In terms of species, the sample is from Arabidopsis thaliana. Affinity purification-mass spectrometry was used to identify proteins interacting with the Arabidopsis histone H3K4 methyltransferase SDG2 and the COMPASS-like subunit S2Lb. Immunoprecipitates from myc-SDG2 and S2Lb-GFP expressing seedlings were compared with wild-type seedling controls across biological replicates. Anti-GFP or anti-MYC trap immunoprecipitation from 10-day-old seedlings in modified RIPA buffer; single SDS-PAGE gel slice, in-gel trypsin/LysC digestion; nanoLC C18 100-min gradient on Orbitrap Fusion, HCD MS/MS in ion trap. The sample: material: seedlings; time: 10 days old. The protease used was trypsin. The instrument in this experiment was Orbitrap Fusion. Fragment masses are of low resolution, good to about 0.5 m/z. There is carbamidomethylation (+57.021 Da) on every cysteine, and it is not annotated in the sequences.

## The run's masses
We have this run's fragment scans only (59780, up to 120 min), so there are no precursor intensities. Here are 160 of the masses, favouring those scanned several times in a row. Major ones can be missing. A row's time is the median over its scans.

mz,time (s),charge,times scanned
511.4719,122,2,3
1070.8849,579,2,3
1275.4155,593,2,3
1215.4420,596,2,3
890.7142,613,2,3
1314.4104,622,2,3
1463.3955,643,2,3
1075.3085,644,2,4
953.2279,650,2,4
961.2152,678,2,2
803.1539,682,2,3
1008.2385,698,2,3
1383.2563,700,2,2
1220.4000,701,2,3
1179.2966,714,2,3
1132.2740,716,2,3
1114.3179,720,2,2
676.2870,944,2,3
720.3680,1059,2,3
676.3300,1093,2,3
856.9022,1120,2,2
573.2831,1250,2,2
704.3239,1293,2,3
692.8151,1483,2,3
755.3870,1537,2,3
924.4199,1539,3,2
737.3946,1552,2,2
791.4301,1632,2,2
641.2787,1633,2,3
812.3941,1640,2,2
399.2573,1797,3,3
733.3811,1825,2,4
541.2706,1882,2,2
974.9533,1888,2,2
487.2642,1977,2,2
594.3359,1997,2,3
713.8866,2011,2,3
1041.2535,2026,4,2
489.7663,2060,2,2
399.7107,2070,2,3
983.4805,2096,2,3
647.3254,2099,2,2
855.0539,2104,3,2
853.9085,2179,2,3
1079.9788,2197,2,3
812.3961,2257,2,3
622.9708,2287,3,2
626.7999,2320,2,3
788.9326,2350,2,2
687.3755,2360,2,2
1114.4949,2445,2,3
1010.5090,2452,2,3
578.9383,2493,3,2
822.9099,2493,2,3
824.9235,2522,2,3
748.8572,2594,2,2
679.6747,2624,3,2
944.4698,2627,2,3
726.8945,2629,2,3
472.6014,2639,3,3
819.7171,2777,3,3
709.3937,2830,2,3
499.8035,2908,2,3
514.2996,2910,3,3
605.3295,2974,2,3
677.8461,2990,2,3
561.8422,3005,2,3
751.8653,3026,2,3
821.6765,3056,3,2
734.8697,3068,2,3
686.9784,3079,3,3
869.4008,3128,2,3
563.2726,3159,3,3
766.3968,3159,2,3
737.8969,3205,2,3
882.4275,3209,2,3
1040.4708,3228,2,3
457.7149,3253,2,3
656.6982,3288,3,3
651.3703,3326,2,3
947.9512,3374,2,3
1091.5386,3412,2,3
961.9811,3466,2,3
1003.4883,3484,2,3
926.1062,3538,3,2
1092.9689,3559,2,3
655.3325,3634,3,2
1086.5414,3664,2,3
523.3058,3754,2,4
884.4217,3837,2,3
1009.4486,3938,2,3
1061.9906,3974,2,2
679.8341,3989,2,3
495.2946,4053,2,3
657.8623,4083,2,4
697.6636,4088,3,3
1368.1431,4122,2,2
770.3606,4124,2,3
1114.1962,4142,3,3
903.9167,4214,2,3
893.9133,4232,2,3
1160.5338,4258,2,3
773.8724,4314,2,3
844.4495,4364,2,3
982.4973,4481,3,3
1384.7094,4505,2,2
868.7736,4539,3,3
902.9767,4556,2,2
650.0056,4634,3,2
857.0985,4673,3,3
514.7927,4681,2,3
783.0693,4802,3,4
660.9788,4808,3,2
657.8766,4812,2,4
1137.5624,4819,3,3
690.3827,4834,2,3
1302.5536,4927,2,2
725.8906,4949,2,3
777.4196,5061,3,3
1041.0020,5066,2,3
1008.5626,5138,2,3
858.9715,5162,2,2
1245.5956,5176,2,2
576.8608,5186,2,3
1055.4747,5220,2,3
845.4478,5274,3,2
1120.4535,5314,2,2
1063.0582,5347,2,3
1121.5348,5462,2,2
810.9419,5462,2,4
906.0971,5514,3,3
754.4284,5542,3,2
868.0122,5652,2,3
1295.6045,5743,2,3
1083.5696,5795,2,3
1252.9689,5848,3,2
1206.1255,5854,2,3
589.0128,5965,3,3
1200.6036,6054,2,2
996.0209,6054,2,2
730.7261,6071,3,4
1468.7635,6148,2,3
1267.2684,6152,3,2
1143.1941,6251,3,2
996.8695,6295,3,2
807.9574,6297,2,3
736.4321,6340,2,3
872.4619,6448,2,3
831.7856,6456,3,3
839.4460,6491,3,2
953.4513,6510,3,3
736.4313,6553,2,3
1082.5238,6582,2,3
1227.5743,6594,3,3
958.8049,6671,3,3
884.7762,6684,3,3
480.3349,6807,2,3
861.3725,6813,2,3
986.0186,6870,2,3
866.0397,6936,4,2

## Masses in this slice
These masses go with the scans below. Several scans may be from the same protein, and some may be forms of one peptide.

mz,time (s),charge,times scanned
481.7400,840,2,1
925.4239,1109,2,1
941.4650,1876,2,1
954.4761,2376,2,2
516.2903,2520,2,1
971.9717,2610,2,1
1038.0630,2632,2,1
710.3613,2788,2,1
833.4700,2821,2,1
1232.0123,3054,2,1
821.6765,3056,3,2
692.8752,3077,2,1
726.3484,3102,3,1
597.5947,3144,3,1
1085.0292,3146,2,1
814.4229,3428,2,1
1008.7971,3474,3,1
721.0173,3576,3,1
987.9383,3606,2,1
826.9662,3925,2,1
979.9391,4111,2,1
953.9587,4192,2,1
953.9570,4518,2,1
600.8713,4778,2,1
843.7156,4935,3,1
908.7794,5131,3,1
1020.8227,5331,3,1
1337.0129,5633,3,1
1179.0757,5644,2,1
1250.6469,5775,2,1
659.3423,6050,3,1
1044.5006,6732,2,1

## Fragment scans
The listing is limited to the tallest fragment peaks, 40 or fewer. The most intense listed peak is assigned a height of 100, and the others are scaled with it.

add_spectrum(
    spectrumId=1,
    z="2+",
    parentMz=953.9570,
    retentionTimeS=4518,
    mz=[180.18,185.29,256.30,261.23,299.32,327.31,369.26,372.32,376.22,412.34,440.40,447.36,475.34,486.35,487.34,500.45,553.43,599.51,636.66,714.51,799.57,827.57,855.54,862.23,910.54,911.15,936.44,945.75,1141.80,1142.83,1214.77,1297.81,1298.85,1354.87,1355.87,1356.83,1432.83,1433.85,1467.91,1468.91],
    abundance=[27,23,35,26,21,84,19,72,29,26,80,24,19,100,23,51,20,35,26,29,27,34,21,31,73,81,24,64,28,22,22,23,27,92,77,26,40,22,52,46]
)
Annotated peaks:
261.23: b(2)
372.32: y(3)-NH3
376.22: b(3)
447.36: a(4)
475.34: b(4)
486.35: y(4)
487.34: y(4) isotope
599.51: y(5)
714.51: y(6)
827.57: y(7)
1214.77: y(10)
1432.83: y(12)
1433.85: y(12) isotope
Rank 1: IM(ox)DVSMNCILDLPNQK
Confidence in the match: 0.99
Competing matches: none found
Source protein: At1g49750 (At1g49750, Q9FXA1)

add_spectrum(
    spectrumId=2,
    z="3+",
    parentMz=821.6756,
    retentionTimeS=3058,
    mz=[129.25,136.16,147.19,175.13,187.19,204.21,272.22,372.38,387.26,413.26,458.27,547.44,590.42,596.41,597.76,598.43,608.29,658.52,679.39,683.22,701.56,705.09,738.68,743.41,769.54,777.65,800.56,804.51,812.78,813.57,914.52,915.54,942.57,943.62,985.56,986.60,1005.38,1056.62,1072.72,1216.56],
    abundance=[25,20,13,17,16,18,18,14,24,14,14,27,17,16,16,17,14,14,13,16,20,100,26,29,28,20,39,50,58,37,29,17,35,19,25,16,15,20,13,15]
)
Annotated peaks:
175.13: y(1)
272.22: y(2)-H2O
372.38: y(6)^2+
387.26: y(3)
547.44: y(4)
608.29: b(5)
743.41: y(6)
800.56: y(7)
914.52: y(8)
915.54: y(8) isotope
985.56: y(9)
986.60: y(9) isotope
1005.38: b(9)
1056.62: y(10)
1216.56: y(11)
Rank 1: SCCTVNPGEELCAANGPVCPDR
Confidence in the match: 0.99
Competing matches: none found
Source protein: GDSL esterase/lipase At4g30140 (At4g30140, Q9SZW7)

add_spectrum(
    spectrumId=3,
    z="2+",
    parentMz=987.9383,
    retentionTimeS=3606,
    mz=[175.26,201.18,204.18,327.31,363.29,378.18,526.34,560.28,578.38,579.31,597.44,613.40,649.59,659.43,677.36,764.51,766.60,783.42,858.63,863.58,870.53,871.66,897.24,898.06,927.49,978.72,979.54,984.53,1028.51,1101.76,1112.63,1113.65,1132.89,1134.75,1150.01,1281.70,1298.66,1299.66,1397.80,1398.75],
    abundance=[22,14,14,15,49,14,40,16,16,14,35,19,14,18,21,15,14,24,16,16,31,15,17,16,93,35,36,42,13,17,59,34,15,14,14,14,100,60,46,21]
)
Annotated peaks:
175.26: y(1)
201.18: b(2)
363.29: y(3)
526.34: y(4)
560.28: b(5)-H2O
578.38: b(5)
597.44: y(5)
659.43: b(6)-H2O
677.36: b(6)
783.42: y(6)
863.58: b(7)
870.53: y(7)
871.66: y(7) isotope
978.72: prec-H2O^2+
984.53: y(8)
1112.63: y(9)
1113.65: y(9) isotope
1281.70: y(10)-NH3
1298.66: y(10)
1299.66: y(10) isotope
1397.80: y(11)
1398.75: y(11) isotope
Rank 1: AETEM(ox)VWQNSWAYSTR
Confidence in the match: 0.99
Competing matches: none found
Source protein: Proline--tRNA ligase, cytoplasmic (At3g62120, Q9M1R2)

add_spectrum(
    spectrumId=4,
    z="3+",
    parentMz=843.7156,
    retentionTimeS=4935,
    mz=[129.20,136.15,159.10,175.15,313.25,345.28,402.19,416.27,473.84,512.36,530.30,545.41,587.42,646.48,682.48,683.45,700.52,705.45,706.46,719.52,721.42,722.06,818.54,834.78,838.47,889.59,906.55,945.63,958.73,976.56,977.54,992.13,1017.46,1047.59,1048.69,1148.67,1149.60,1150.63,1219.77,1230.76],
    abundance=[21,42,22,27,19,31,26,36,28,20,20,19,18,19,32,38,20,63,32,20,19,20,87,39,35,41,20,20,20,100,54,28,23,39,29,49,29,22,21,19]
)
Annotated peaks:
136.15: imm Y
159.10: a(2)
175.15: y(1)
345.28: y(3)
402.19: b(4)
416.27: y(4)
512.36: b(5)-H2O
530.30: b(5)
545.41: y(5)
587.42: b(6)
682.48: b(13)-H2O^2+
700.52: b(7)
705.45: y(6)
706.46: y(6) isotope
818.54: y(7)
889.59: y(8)
906.55: y(17)-H2O^2+
976.56: y(9)
977.54: y(9) isotope
1047.59: y(10)
1048.69: y(10) isotope
1148.67: y(11)
1149.60: y(11) isotope
1219.77: y(12)
Rank 1: DANTQGIYDACTATASALCEAGIR
Confidence in the match: 0.99
Competing matches: none found
Source protein: Proline--tRNA ligase, cytoplasmic (At3g62120, Q9M1R2)

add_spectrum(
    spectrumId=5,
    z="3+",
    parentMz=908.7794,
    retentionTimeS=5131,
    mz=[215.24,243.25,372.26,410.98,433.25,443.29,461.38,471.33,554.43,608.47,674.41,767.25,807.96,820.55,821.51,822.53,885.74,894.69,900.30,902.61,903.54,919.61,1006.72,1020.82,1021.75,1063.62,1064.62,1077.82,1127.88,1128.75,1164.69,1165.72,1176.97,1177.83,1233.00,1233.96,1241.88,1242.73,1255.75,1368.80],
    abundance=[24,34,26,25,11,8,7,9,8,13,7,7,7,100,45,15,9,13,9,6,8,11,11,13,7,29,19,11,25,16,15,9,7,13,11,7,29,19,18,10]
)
Annotated peaks:
215.24: a(2)
243.25: b(2)
372.26: b(3)
410.98: y(7)^2+
443.29: y(4)-H2O or a(4)
461.38: y(4)
471.33: b(4)
554.43: b(5)-H2O
608.47: y(5)
820.55: y(7)
821.51: y(7) isotope
894.69: b(17)-H2O^2+
902.61: y(8)-NH3
903.54: b(17)^2+
919.61: y(8)
1006.72: y(9)
1020.82: y(19)^2+
1063.62: y(10)
1064.62: y(10) isotope
1127.88: y(21)^2+
1164.69: y(11)
1165.72: y(11) isotope
1176.97: y(22)^2+
1233.00: b(23)^2+ or y(23)-H2O^2+
1241.88: y(23)^2+
1368.80: y(13)
Rank 1: LEEVTIFHANSN(deam)GFTGSVPDFSNLK
Confidence in the match: 0.60
Competing matches: LEEVTIFHAN(deam)SNGFTGSVPDFSNLK, probability 0.20; none of these, probability 0.20
These differ only in where the modification sits.
Source protein: At1g49750 (At1g49750, Q9FXA1)

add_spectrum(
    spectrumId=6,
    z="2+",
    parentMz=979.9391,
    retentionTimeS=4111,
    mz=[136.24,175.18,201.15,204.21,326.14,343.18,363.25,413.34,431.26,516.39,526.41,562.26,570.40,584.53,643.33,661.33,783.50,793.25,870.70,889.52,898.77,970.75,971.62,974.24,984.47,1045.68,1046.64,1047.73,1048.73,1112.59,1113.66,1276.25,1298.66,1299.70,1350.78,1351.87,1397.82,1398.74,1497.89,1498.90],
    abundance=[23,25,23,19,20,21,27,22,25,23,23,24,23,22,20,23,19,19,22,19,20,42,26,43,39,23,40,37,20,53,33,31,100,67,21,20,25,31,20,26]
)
Against scan 3, this peptide measures about 16.00 Da lighter. Shared peaks include scan 3's y(1), y(3), y(4), y(6), y(8), y(9), y(10) and y(11). Shifted by that mass: scan 3's b(5) to 562.26, b(6) to 661.33.
Annotated peaks:
136.24: imm Y
175.18: y(1)
201.15: b(2)
363.25: y(3)
413.34: b(4)-H2O
431.26: b(4)
526.41: y(4)
562.26: b(5)
643.33: b(6)-H2O
661.33: b(6)
783.50: y(6)
970.75: prec-H2O^2+
984.47: y(8)
1112.59: y(9)
1113.66: y(9) isotope
1298.66: y(10)
1299.70: y(10) isotope
1397.82: y(11)
Rank 1: AETEMVWQNSWAYSTR
Confidence in the match: 0.99
Competing matches: none found
Source protein: Proline--tRNA ligase, cytoplasmic (At3g62120, Q9M1R2)

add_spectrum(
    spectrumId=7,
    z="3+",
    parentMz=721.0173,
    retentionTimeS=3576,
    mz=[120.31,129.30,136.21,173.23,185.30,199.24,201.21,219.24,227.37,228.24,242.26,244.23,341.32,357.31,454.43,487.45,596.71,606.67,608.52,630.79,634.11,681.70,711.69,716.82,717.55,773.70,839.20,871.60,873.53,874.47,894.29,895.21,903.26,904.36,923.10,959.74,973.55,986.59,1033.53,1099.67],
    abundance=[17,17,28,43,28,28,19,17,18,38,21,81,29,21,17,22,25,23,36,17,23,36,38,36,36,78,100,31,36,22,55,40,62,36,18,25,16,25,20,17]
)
Annotated peaks:
136.21: imm Y
173.23: b(2)
244.23: b(3)
357.31: b(4)
630.79: y(10)^2+
681.70: y(11)^2+
716.82: y(12)^2+
773.70: y(13)^2+
839.20: y(14)^2+
903.26: y(15)^2+
959.74: y(16)^2+
1033.53: y(8)
Rank 1: DGALQMLATNIEYDEHKGR
Confidence in the match: 0.99
Competing matches: none found
Source protein: Putative elongation factor TypA-like SVR3, chloroplastic (SVR3, F4K410)

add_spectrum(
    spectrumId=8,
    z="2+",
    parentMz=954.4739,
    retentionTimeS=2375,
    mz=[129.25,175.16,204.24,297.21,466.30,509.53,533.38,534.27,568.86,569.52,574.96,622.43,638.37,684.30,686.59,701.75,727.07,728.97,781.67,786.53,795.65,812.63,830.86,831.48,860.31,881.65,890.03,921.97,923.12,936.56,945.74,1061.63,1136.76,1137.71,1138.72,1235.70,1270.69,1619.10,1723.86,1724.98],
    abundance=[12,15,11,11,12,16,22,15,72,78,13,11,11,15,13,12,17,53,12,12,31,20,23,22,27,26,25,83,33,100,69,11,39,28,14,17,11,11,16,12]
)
Annotated peaks:
129.25: y(1)-H2O
466.30: y(4)
638.37: y(6)
795.65: b(13)^2+
830.86: b(14)^2+
881.65: b(15)^2+
945.74: prec-H2O^2+
1270.69: b(10)
Rank 1: SREFLWQEGHTAFATK
Confidence in the match: 0.90
Competing matches: none found
Source protein: Proline--tRNA ligase, cytoplasmic (At3g62120, Q9M1R2)

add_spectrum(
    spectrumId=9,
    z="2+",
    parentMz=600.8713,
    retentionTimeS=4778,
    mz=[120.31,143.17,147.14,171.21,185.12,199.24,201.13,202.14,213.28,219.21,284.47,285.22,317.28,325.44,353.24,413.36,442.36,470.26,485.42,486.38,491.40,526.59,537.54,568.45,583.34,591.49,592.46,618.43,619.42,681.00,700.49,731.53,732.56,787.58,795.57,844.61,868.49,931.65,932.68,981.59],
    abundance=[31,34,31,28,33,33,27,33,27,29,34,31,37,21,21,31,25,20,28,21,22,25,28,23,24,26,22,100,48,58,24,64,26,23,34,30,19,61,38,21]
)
Annotated peaks:
120.31: imm F
143.17: a(2)
147.14: y(1)
171.21: b(2)
442.36: a(5)
470.26: b(5)
583.34: b(6)
618.43: y(5)
619.42: y(5) isotope
731.53: y(6)
732.56: y(6) isotope
844.61: y(7)
931.65: y(8)
932.68: y(8) isotope
Rank 1: LGVSLLPVQFK
Confidence in the match: 0.99
Competing matches: none found
Source protein: MAG2-interacting protein 2 (MIP2, Q9FIN7)

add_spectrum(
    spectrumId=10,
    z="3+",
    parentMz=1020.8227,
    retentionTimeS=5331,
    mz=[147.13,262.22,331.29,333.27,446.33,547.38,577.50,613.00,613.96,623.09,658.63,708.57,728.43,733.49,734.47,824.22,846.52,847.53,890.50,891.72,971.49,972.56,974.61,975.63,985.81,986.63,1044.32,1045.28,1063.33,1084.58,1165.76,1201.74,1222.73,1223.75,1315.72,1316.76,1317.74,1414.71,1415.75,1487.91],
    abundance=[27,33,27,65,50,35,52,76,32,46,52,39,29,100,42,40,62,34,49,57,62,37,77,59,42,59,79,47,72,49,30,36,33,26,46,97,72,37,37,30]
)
Annotated peaks:
147.13: y(1)
262.22: y(2)
333.27: y(3)
446.33: y(4)
547.38: y(5)
728.43: b(7)
733.49: y(7)
734.47: y(7) isotope
824.22: y(15)^2+
846.52: y(8)
847.53: y(8) isotope
971.49: b(10)
972.56: b(10) isotope
974.61: y(9)
975.63: y(9) isotope
1044.32: b(20)^2+
1084.58: b(11)
1201.74: y(11)
1315.72: b(13)
1316.76: y(12)
1317.74: y(12) isotope
1414.71: b(14)
1415.75: b(14) isotope
Rank 1: VPTDSVEAGDICAVCGIDNIQIGETIADK
Confidence in the match: 0.99
Competing matches: none found
Source protein: Putative elongation factor TypA-like SVR3, chloroplastic (SVR3, F4K410)

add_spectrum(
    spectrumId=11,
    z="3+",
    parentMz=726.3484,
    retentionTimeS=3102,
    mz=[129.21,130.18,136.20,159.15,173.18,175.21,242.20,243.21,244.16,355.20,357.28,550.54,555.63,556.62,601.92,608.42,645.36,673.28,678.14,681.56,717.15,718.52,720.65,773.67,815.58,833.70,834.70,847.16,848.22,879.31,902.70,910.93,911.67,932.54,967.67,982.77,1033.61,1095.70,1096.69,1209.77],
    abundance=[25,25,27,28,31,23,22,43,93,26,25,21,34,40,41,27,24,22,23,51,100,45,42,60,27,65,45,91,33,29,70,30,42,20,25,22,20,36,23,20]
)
Compared with scan 7, the neutral mass is about 15.99 Da heavier. The peaks in common include scan 7's b(2), b(3), b(4), y(8), y(11)^2+, y(12)^2+ and y(13)^2+. Shifted by that mass, divided by the ion's charge: that scan's y(14)^2+ to 847.16, y(15)^2+ to 910.93, y(16)^2+ to 967.67.
Annotated peaks:
136.20: imm Y
173.18: b(2)
175.21: y(1)
244.16: b(3)
357.28: b(4)
608.42: y(5)-H2O
645.36: y(16)^3+
681.56: y(11)^2+
717.15: y(12)^2+
720.65: prec-H2O^3+
773.67: y(13)^2+
847.16: y(14)^2+
910.93: y(15)^2+
967.67: y(16)^2+
1033.61: y(8)
Rank 1: DGALQM(ox)LATNIEYDEHKGR
Confidence in the match: 0.99
Competing matches: none found
Source protein: Putative elongation factor TypA-like SVR3, chloroplastic (SVR3, F4K410)

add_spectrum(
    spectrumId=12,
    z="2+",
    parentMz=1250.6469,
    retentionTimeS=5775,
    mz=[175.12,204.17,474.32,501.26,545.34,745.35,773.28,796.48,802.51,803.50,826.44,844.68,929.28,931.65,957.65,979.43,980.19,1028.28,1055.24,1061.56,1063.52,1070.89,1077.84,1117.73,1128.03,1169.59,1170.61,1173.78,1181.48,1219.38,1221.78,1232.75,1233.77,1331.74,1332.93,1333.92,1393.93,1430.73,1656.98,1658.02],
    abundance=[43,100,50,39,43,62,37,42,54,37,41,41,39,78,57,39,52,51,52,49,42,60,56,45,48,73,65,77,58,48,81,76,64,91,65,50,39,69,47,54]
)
Annotated peaks:
175.12: y(1)
474.32: b(4)
501.26: y(4)
745.35: y(6) or b(7)
802.51: y(7)
826.44: b(8)-H2O
844.68: b(8)
931.65: y(8)
957.65: b(9)
1070.89: b(10)
1117.73: y(10)
1169.59: b(11)
1170.61: b(11) isotope
1232.75: y(11)
1233.77: y(11) isotope
1331.74: y(12)
1332.93: y(12) isotope
1430.73: y(13)
1656.98: y(15)
1658.02: y(15) isotope
Rank 1: VLNM(ox)VDGVLLVVDSVEGPM(ox)PQTR
Confidence in the match: 0.99
Competing matches: none found
Source protein: Putative elongation factor TypA-like SVR3, chloroplastic (SVR3, F4K410)

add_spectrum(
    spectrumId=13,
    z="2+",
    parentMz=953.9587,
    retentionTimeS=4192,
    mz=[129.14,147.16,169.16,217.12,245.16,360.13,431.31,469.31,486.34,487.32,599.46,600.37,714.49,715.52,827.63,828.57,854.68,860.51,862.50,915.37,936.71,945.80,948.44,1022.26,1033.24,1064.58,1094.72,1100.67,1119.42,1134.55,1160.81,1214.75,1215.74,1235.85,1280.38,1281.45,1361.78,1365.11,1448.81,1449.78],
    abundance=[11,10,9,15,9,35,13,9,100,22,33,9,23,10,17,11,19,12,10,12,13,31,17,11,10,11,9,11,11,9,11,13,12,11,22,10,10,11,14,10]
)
The same precursor as scan 1, but 5 min earlier. A modification may sit on another residue here, which would move the fragments between the two sites. Shared peaks include scan 1's y(4), y(5), y(6), y(7) and y(10).
Annotated peaks:
129.14: y(1)-H2O
147.16: y(1)
217.12: a(2)
245.16: b(2)
360.13: b(3)
431.31: a(4)
469.31: y(4)-NH3
486.34: y(4)
487.32: y(4) isotope
599.46: y(5)
600.37: y(5) isotope
714.49: y(6)
715.52: y(6) isotope
827.63: y(7)
828.57: y(7) isotope
1100.67: y(9)
1214.75: y(10)
1361.78: y(11)
1448.81: y(12)
1449.78: y(12) isotope
Rank 1: IMDVSM(ox)NCILDLPNQK
Confidence in the match: 0.99
Competing matches: none found
Source protein: At1g49750 (At1g49750, Q9FXA1)

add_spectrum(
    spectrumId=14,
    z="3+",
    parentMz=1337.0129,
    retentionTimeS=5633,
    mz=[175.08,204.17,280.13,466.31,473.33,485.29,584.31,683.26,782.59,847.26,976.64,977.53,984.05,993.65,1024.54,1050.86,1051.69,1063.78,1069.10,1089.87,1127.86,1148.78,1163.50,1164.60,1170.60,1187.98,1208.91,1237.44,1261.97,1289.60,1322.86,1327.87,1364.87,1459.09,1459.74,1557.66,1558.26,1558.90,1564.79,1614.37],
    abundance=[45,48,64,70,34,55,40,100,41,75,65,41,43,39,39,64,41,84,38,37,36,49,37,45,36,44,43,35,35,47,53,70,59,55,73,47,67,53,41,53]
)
Annotated peaks:
175.08: y(1)
485.29: b(5)
584.31: b(6)
683.26: b(7)
782.59: b(8)
976.64: y(9)
977.53: y(9) isotope
1148.78: y(11)
1459.09: y(27)^2+
1557.66: y(29)^2+
Rank 1: VASVQVVVIPVPYKDANTQGIYDACTATASALCEAGIR isolated at M+1
Confidence in the match: 0.75
Competing matches: VASVQVVVIPVPYKDAN(deam)TQGIYDACTATASALCEAGIR, probability 0.10; none of these, probability 0.15
The 1 Da shift has two readings: isotope or deamidation.
Source protein: Proline--tRNA ligase, cytoplasmic (At3g62120, Q9M1R2)

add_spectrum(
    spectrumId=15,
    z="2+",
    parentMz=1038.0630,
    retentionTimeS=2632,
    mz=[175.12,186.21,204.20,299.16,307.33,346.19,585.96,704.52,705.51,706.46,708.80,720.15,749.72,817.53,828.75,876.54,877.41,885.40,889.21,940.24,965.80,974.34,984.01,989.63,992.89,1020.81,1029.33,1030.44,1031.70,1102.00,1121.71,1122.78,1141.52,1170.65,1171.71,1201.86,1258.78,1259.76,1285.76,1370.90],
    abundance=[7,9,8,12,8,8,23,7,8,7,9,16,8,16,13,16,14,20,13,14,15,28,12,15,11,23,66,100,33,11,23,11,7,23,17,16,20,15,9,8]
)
Annotated peaks:
186.21: b(2)
299.16: b(3)
307.33: y(2)
704.52: y(6)
705.51: b(7)
817.53: y(7)
828.75: b(16)^2+
889.21: y(16)^2+
989.63: y(9) or b(9)
1029.33: prec-H2O^2+
1258.78: b(12)
1259.76: b(12) isotope
1370.90: y(12)
Rank 1: GQIVGIHQRPGDLGLNICK
Confidence in the match: 0.90
Competing matches: none found
Source protein: Putative elongation factor TypA-like SVR3, chloroplastic (SVR3, F4K410)

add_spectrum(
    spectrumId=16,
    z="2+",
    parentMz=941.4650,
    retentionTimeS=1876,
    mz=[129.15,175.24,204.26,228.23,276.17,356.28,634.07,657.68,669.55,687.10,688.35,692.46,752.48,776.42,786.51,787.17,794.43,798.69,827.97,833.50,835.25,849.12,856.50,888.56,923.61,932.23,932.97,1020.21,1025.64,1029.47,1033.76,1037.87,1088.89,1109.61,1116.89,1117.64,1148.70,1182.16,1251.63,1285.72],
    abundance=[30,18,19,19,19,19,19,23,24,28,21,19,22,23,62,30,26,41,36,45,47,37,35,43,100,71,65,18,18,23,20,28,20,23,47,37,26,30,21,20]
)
Annotated peaks:
129.15: y(1)-H2O
228.23: b(2)
276.17: y(2)
356.28: b(3)
827.97: y(14)^2+
932.23: prec-H2O^2+
1033.76: y(9)
1148.70: y(10)
1285.72: y(11)
Rank 1: VQQLQHDEESLVAEEK
Confidence in the match: 0.90
Competing matches: none found
Source protein: hypothetical protein (AT9943_LOCUS8862, A0A7G2EFB2)

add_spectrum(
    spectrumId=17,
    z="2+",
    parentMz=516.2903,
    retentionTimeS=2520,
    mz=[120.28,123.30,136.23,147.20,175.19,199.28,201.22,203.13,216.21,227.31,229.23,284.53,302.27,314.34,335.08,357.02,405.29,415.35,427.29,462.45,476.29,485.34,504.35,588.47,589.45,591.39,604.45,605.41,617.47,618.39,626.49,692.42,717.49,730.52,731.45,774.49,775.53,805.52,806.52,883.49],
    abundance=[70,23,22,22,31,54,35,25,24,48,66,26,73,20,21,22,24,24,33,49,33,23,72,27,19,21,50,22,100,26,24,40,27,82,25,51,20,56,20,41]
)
Annotated peaks:
175.19: y(1)
203.13: b(2)
302.27: b(3)
357.02: y(6)-H2O^2+
405.29: y(3)
415.35: b(4) or y(7)^2+
504.35: y(4)
617.47: y(5)
618.39: y(5) isotope
730.52: y(6)
731.45: y(6) isotope
Rank 1: SDVLLVETR
Confidence in the match: 0.99
Competing matches: none found
Source protein: Uncharacterized protein (AN1_LOCUS22572, A0A654G1Z7)

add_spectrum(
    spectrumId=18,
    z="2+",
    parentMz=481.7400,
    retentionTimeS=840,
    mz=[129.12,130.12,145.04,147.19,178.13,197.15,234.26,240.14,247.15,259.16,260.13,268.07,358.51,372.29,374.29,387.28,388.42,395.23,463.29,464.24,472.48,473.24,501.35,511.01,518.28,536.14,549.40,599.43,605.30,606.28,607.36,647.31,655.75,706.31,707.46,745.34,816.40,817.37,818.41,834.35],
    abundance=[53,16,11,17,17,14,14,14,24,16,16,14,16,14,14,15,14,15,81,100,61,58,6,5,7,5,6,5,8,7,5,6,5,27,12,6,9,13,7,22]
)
Annotated peaks:
129.12: y(1)-H2O
147.19: y(1)
234.26: y(2)
240.14: b(2)-NH3
358.51: b(3)
472.48: prec-H2O^2+
501.35: b(4)-NH3
518.28: b(4)
605.30: y(5)
706.31: y(6)
707.46: y(6) isotope
816.40: b(7)
817.37: y(7)-NH3
818.41: y(7)-NH3 isotope
834.35: y(7)
Rank 1: KQTCPNSK
Confidence in the match: 0.99
Competing matches: none found
Source protein: At1g49750 (At1g49750, Q9FXA1)

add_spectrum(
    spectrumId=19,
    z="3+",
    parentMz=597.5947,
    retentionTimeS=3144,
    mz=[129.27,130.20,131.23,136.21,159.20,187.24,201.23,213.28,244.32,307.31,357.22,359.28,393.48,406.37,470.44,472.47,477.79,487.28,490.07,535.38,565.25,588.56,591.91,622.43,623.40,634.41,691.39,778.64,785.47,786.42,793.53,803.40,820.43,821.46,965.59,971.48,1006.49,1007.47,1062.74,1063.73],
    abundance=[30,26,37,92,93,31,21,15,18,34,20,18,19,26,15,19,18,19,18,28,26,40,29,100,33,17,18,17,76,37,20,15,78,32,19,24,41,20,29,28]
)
Annotated peaks:
129.27: y(1)-H2O
136.21: imm Y
159.20: imm W
187.24: b(3)^2+
244.32: b(2) or b(4)^2+
307.31: y(2)
393.48: y(6)^2+
406.37: y(3)
487.28: b(4)
535.38: y(4)
591.91: prec-H2O^3+
622.43: y(5)
623.40: y(5) isotope
634.41: b(5)
691.39: b(6)
785.47: y(6)
786.42: y(6) isotope
803.40: b(7)-NH3
820.43: b(7)
821.46: b(7) isotope
971.48: y(7)
1006.49: b(8)
1007.47: b(8) isotope
Rank 1: KDENFGEWYSEVCK
Confidence in the match: 0.99
Competing matches: none found
Source protein: Proline--tRNA ligase, cytoplasmic (At3g62120, Q9M1R2)

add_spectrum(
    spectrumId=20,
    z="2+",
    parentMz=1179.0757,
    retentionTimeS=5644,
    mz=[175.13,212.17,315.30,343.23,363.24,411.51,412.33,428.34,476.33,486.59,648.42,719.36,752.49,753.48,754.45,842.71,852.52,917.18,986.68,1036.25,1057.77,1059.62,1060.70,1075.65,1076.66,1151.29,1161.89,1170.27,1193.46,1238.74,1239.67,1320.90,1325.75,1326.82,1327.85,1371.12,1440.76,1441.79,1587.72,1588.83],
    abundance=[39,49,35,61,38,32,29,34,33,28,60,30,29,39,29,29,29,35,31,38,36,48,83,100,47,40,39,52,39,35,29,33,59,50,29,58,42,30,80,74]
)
Annotated peaks:
175.13: y(1)
212.17: b(3)-H2O
315.30: a(4)
343.23: b(4)
363.24: y(3)
428.34: a(5)
476.33: y(4)
648.42: y(6)
719.36: y(7)
752.49: b(8)-H2O
753.48: b(8)-NH3
1075.65: y(10)
1076.66: y(10) isotope
1170.27: prec-H2O^2+
1238.74: y(11)
1239.67: y(11) isotope
1325.75: y(12)
1326.82: y(12) isotope
1440.76: y(13)
1441.79: y(13) isotope
1587.72: y(14)
1588.83: y(14) isotope
Rank 1: GTAILNTVFDSYGPW(ox)AGDISTR
Confidence in the match: 0.65
Competing matches: GTAILNTVFDSYGP(ox)WAGDISTR, probability 0.10; none of these, probability 0.25
These differ only in where the modification sits.
Source protein: Putative elongation factor TypA-like SVR3, chloroplastic (SVR3, F4K410), if the peptide is right

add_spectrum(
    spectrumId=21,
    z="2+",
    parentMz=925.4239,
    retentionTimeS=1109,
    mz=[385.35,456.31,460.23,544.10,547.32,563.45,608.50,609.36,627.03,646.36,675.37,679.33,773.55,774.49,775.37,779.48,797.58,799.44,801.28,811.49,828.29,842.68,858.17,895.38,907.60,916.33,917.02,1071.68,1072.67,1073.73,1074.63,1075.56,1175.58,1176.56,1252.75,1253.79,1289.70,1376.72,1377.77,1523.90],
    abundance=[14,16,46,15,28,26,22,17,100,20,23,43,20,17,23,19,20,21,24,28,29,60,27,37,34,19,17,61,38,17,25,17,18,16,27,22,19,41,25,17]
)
Annotated peaks:
385.35: b(4)-H2O
456.31: b(5)-H2O
460.23: y(4)
547.32: y(5)
675.37: b(7) or y(6)
774.49: y(7)
916.33: prec-H2O^2+
1074.63: y(10)
1075.56: y(10) isotope
1175.58: y(11) or b(12)
1289.70: y(12)
1376.72: y(13)
1377.77: y(13) isotope
Rank 1: AETTASNTDANVQSPESK
Confidence in the match: 0.90
Competing matches: none found
Source protein: Uncharacterized protein (AN1_LOCUS22572, A0A654G1Z7)

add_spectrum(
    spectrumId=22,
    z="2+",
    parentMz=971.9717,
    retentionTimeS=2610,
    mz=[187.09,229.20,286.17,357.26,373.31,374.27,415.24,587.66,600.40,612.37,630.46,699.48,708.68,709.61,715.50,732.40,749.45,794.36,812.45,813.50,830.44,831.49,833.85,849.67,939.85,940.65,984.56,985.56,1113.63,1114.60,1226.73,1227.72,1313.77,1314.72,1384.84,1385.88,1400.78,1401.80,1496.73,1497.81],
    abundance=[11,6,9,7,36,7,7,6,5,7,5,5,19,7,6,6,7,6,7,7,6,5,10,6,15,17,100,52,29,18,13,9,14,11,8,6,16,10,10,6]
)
Annotated peaks:
187.09: b(2)
286.17: b(3)
373.31: y(3)
374.27: y(3) isotope
415.24: b(4)
600.40: y(5)
612.37: b(6)-H2O
630.46: b(6)
699.48: b(7)-H2O
715.50: y(6)
984.56: y(9)
985.56: y(9) isotope
1113.63: y(10) or b(11)
1226.73: y(11)
1227.72: y(11) isotope
1313.77: y(12)
1314.72: y(12) isotope
1400.78: y(13)
1401.80: y(13) isotope
Rank 1: SVVEQSSLEPGDDQVPTR
Confidence in the match: 0.99
Competing matches: none found
Source protein: Uncharacterized protein (AN1_LOCUS22572, A0A654G1Z7)

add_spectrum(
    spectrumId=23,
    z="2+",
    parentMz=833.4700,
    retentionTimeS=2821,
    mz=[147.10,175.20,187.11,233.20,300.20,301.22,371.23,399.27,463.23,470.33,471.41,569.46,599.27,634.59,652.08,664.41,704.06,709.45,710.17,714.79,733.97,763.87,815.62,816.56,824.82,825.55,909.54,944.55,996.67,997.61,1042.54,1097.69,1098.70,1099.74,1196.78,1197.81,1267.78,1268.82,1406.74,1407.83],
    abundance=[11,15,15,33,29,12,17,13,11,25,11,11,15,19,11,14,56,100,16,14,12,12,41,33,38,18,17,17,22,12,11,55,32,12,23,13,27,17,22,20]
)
Annotated peaks:
175.20: y(1)
187.11: b(2)
300.20: b(3)
371.23: a(4)
399.27: b(4)
470.33: b(5)
471.41: b(5) isotope
569.46: b(6)
634.59: y(12)^2+
824.82: prec-H2O^2+
909.54: y(8)
996.67: y(9)
997.61: y(9) isotope
1097.69: y(10)
1098.70: y(10) isotope
1196.78: y(11)
1197.81: y(11) isotope
1267.78: y(12)
1268.82: y(12) isotope
Rank 1: GELVAVTSGNHVTILR
Confidence in the match: 0.99
Competing matches: none found
Source protein: MAG2-interacting protein 2 (MIP2, Q9FIN7)

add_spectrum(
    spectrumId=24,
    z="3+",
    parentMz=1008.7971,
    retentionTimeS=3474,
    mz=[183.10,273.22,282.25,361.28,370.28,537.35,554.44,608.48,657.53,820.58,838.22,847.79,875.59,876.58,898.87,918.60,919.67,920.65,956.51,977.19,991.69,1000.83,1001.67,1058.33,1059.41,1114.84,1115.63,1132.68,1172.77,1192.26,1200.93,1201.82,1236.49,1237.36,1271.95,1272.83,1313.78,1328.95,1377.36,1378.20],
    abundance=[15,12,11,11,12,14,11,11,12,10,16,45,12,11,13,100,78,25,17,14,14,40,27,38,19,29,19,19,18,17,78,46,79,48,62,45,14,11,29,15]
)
Annotated peaks:
273.22: b(3)
282.25: y(5)^2+
361.28: y(3)
370.28: b(4)
537.35: b(6)-NH3
554.44: b(6)
820.58: y(16)^2+
956.51: y(28)^3+
1000.83: y(19)^2+
1058.33: y(20)^2+
1114.84: y(21)^2+
1200.93: y(23)^2+
1236.49: y(24)^2+
1271.95: y(25)^2+
Rank 1: SANPIAAGDINYPTGYNGHAGSEFGSDVSR
Confidence in the match: 0.90
Competing matches: none found
Source protein: Protein kinase domain-containing protein (At1g16270, A0A5S9UQU0)

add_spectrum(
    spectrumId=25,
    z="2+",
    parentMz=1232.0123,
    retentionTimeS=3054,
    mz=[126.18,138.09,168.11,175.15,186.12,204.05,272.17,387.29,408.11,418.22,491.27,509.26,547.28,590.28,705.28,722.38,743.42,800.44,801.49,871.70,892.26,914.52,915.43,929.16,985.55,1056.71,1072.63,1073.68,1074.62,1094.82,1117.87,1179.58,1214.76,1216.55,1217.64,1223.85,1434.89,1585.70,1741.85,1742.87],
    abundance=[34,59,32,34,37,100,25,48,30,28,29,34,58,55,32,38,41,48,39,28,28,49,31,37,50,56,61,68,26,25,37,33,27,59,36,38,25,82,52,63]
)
The same neutral mass as scan 2, in a different charge state and at about the same time. Recurring here: scan 2's y(3), y(4), y(6), y(7), y(8), y(9), y(10) and y(11).
Annotated peaks:
175.15: y(1)
272.17: y(2)-H2O
387.29: y(3)
408.11: b(3)
491.27: b(4)-H2O
509.26: b(4)
547.28: y(4)
590.28: b(5)-H2O
705.28: b(6)-NH3
722.38: b(6)
743.42: y(6)
800.44: y(7)
871.70: y(16)^2+
914.52: y(8)
915.43: y(8) isotope
985.55: y(9)
1056.71: y(10)
1216.55: y(11)
1217.64: y(11) isotope
1741.85: y(16)
1742.87: y(16) isotope
Rank 1: SCCTVNPGEELCAANGPVCPDR
Confidence in the match: 0.99
Competing matches: none found
Source protein: GDSL esterase/lipase At4g30140 (At4g30140, Q9SZW7)

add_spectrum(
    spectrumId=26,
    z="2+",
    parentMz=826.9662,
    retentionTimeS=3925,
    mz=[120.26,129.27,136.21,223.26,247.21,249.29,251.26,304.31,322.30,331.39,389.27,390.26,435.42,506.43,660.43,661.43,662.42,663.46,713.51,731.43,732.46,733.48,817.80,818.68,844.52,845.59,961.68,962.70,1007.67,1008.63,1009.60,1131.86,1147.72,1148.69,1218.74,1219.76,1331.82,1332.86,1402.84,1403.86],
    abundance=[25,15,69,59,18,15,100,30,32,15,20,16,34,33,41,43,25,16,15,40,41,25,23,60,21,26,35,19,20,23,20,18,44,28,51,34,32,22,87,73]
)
Annotated peaks:
120.26: imm F
223.26: a(2)
251.26: b(2)
304.31: b(3)-H2O
322.30: b(3)
435.42: b(4)
506.43: b(5)
961.68: y(8)
962.70: y(8) isotope
1147.72: y(10)
1148.69: y(10) isotope
1218.74: y(11)
1219.76: y(11) isotope
1331.82: y(12)
1332.86: y(12) isotope
1402.84: y(13)
1403.86: y(13) isotope
Rank 1: HLALASVQFNGLNLR
Confidence in the match: 0.90
Competing matches: none found
Source protein: At1g49750 (At1g49750, Q9FXA1)

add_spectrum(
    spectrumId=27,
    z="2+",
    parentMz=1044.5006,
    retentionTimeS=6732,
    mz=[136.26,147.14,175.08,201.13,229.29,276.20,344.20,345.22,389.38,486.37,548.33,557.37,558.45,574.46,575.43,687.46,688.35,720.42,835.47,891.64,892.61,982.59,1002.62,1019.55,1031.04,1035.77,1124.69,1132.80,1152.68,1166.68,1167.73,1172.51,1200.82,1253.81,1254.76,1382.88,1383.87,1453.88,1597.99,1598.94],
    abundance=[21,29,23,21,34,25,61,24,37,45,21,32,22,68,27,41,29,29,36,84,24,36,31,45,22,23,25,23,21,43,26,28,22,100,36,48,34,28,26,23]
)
Annotated peaks:
147.14: y(1)
201.13: a(2)
229.29: b(2)
276.20: y(2)
344.20: b(3)
389.38: y(3)
548.33: b(5)
574.46: y(5)
575.43: y(5) isotope
687.46: y(6)
835.47: b(8)
891.64: y(8)
892.61: y(8) isotope
1002.62: y(9)-NH3
1019.55: y(9)
1035.77: prec-H2O^2+
1166.68: y(10)
1167.73: y(10) isotope
1253.81: y(11)
1382.88: y(12)
1383.87: y(12) isotope
1453.88: y(13)
1597.99: y(15)
1598.94: y(15) isotope
Rank 1: DLDFGSAESFQGFLGQLEK
Confidence in the match: 0.99
Competing matches: none found
Source protein: MAG2-interacting protein 2 (MIP2, Q9FIN7)

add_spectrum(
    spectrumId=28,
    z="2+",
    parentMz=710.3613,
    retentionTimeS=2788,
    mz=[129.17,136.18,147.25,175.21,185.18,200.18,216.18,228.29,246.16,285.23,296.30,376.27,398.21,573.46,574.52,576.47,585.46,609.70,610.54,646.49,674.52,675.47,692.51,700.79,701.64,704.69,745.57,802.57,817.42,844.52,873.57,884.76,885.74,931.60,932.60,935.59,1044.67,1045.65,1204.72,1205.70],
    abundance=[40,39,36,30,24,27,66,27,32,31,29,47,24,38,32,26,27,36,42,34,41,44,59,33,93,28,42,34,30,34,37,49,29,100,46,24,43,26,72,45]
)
Annotated peaks:
129.17: y(1)-H2O
147.25: y(1)
216.18: b(2)
376.27: b(3)
576.47: b(5)
646.49: y(5)
675.47: b(6)
701.64: prec-H2O^2+
745.57: y(6)
844.52: y(7)
931.60: y(8)
932.60: y(8) isotope
1044.67: y(9)
1045.65: y(9) isotope
1204.72: y(10)
1205.70: y(10) isotope
Rank 1: SQCLSVVEEQLK
Confidence in the match: 0.99
Competing matches: none found
Source protein: MAG2-interacting protein 2 (MIP2, Q9FIN7)

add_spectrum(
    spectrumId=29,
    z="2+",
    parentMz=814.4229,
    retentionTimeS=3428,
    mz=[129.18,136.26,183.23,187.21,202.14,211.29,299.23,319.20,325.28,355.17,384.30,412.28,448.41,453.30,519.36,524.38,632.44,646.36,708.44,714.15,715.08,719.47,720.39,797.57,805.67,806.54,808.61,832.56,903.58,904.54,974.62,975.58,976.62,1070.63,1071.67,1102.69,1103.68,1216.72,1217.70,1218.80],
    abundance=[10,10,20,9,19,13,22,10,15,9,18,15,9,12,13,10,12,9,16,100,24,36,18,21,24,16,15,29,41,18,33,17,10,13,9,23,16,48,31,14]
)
Annotated peaks:
202.14: b(2)
299.23: b(3)
319.20: y(3)
384.30: a(4)
412.28: b(4)
448.41: y(4)
519.36: y(5)
632.44: y(6)
708.44: b(7)-NH3
714.15: y(14)^2+
719.47: y(7)
720.39: y(7) isotope
805.67: prec-H2O^2+
832.56: y(8)
903.58: y(9)
904.54: y(9) isotope
974.62: y(10)
975.58: y(10) isotope
1102.69: y(11)
1103.68: y(11) isotope
1216.72: y(12)
1217.70: y(12) isotope
Rank 1: SNPINQAAISLAESGR
Confidence in the match: 0.99
Competing matches: none found
Source protein: MAG2-interacting protein 2 (MIP2, Q9FIN7)

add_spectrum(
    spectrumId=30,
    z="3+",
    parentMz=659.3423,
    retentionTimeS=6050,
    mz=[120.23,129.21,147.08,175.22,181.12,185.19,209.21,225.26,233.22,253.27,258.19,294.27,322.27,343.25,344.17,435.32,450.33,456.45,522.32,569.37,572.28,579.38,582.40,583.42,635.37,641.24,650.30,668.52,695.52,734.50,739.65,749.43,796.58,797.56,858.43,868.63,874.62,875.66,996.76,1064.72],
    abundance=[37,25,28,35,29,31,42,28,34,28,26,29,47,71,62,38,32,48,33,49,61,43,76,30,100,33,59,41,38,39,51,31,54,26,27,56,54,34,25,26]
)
Annotated peaks:
120.23: imm F
175.22: y(1)
225.26: a(2)
233.22: b(4)^2+
253.27: b(2)
435.32: y(3)
522.32: b(5)
582.40: y(4)
583.42: y(4) isotope
635.37: b(6)
641.24: b(12)^2+
695.52: y(5)
734.50: b(7)
796.58: y(6)
797.56: y(6) isotope
Rank 1: HDVLGLVDDSETLFFIR
Confidence in the match: 0.99
Competing matches: none found
Source protein: MAG2-interacting protein 2 (MIP2, Q9FIN7)

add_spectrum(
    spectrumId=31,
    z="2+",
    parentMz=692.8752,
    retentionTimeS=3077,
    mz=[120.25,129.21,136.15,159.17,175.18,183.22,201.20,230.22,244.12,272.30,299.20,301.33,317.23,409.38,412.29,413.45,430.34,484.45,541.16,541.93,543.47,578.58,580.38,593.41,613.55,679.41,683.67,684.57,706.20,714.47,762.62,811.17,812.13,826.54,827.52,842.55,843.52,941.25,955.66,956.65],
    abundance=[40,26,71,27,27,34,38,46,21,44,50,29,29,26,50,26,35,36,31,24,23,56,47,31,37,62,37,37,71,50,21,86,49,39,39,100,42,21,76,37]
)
Annotated peaks:
175.18: y(1)
230.22: b(2)
299.20: b(3)-H2O
317.23: b(3)
412.29: b(4)-H2O
430.34: b(4)
484.45: y(4)
543.47: b(5)
578.58: y(10)^2+
613.55: y(5)
714.47: y(6)
842.55: y(7)
843.52: y(7) isotope
955.66: y(8)
956.65: y(8) isotope
Rank 1: NDSLIQTEPIVR
Confidence in the match: 0.99
Competing matches: none found
Source protein: MAG2-interacting protein 2 (MIP2, Q9FIN7)

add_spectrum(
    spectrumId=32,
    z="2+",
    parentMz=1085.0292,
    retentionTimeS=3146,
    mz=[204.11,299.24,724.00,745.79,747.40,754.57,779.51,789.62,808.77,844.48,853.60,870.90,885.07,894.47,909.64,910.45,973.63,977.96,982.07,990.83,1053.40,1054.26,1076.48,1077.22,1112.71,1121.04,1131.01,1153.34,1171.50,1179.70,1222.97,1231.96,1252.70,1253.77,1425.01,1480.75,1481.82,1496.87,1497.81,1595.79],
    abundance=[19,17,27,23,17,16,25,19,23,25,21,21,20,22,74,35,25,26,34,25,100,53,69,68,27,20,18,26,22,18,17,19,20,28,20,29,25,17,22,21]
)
Annotated peaks:
299.24: b(3)
779.51: y(7)
789.62: y(15)-H2O^2+
853.60: y(16)-H2O^2+
894.47: y(8)
1076.48: prec-H2O^2+
1252.70: y(12)
1496.87: y(14)
1595.79: y(15)
Rank 1: NLAM(ox)KVEDGETADTFIVSGR
Confidence in the match: 0.90
Competing matches: none found
Source protein: Putative elongation factor TypA-like SVR3, chloroplastic (SVR3, F4K410)

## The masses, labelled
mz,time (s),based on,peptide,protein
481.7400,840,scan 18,KQTCPNSK,At1g49750 (Q9FXA1)
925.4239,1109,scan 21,AETTASNTDANVQSPESK,Uncharacterized protein (A0A654G1Z7)
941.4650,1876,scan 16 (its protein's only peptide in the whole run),VQQLQHDEESLVAEEK,hypothetical protein (A0A7G2EFB2) (rests on one peptide)
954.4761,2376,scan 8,SREFLWQEGHTAFATK,At3g62120
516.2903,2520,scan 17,SDVLLVETR,Uncharacterized protein (A0A654G1Z7)
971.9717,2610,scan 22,SVVEQSSLEPGDDQVPTR,Uncharacterized protein (A0A654G1Z7)
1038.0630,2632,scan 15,GQIVGIHQRPGDLGLNICK,SVR3
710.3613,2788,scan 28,SQCLSVVEEQLK,MIP2
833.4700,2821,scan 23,GELVAVTSGNHVTILR,MIP2
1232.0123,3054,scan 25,SCCTVNPGEELCAANGPVCPDR,At4g30140
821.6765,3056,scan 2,SCCTVNPGEELCAANGPVCPDR,At4g30140
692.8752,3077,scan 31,NDSLIQTEPIVR,MIP2
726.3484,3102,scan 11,DGALQM(ox)LATNIEYDEHKGR,SVR3
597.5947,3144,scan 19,KDENFGEWYSEVCK,At3g62120
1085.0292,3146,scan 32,NLAM(ox)KVEDGETADTFIVSGR,SVR3
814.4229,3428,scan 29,SNPINQAAISLAESGR,MIP2
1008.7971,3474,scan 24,SANPIAAGDINYPTGYNGHAGSEFGSDVSR,Protein kinase domain-containing protein (A0A5S9UQU0)
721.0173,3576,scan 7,DGALQMLATNIEYDEHKGR,SVR3
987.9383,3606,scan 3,AETEM(ox)VWQNSWAYSTR,At3g62120
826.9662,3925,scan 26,HLALASVQFNGLNLR,At1g49750 (Q9FXA1)
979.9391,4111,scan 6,AETEMVWQNSWAYSTR,At3g62120
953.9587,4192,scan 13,IMDVSM(ox)NCILDLPNQK,At1g49750 (Q9FXA1)
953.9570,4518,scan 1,IM(ox)DVSMNCILDLPNQK,At1g49750 (Q9FXA1)
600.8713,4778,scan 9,LGVSLLPVQFK,MIP2
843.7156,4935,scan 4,DANTQGIYDACTATASALCEAGIR,At3g62120
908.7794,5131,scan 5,LEEVTIFHANSN(deam)GFTGSVPDFSNLK (site uncertain),At1g49750 (Q9FXA1)
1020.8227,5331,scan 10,VPTDSVEAGDICAVCGIDNIQIGETIADK,SVR3
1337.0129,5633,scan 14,VASVQVVVIPVPYKDANTQGIYDACTATASALCEAGIR isolated at M+1 (uncertain),At3g62120
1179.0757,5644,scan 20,GTAILNTVFDSYGPW(ox)AGDISTR (uncertain),"SVR3, if the peptide is right"
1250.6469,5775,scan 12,VLNM(ox)VDGVLLVVDSVEGPM(ox)PQTR,SVR3
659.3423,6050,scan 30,HDVLGLVDDSETLFFIR,MIP2
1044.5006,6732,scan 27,DLDFGSAESFQGFLGQLEK,MIP2

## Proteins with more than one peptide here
- Scans 1, 5, 13, 18 and 26: 4 peptides of At1g49750 (At1g49750, Q9FXA1). These scans cover residues 168-182, 198-222, 415-430 and 442-449 of its 494 residues.
- Scans 3, 4, 6, 8, 14 and 19: 5 peptides of Proline--tRNA ligase, cytoplasmic (At3g62120, Q9M1R2). These scans cover residues 54-67, 197-212, 294-309 and 330-367 of its 530 residues.
- Scans 7, 10, 11, 12, 15 and 32: 5 peptides of Putative elongation factor TypA-like SVR3, chloroplastic (SVR3, F4K410). These scans cover residues 165-187, 279-297, 340-368, 419-438 and 598-616 of its 675 residues. Scan 20 may belong here too.
- Scans 9, 23, 27, 28, 29, 30 and 31: 7 peptides of MAG2-interacting protein 2 (MIP2, Q9FIN7). These scans cover residues 76-91, 120-136, 574-589, 663-674, 1056-1066, 1696-1714 and 2187-2198 of its 2376 residues.
- Scans 17, 21 and 22: 3 peptides of Uncharacterized protein (AN1_LOCUS22572, A0A654G1Z7). These scans cover residues 977-994, 1259-1267 and 1316-1333 of its 1349 residues.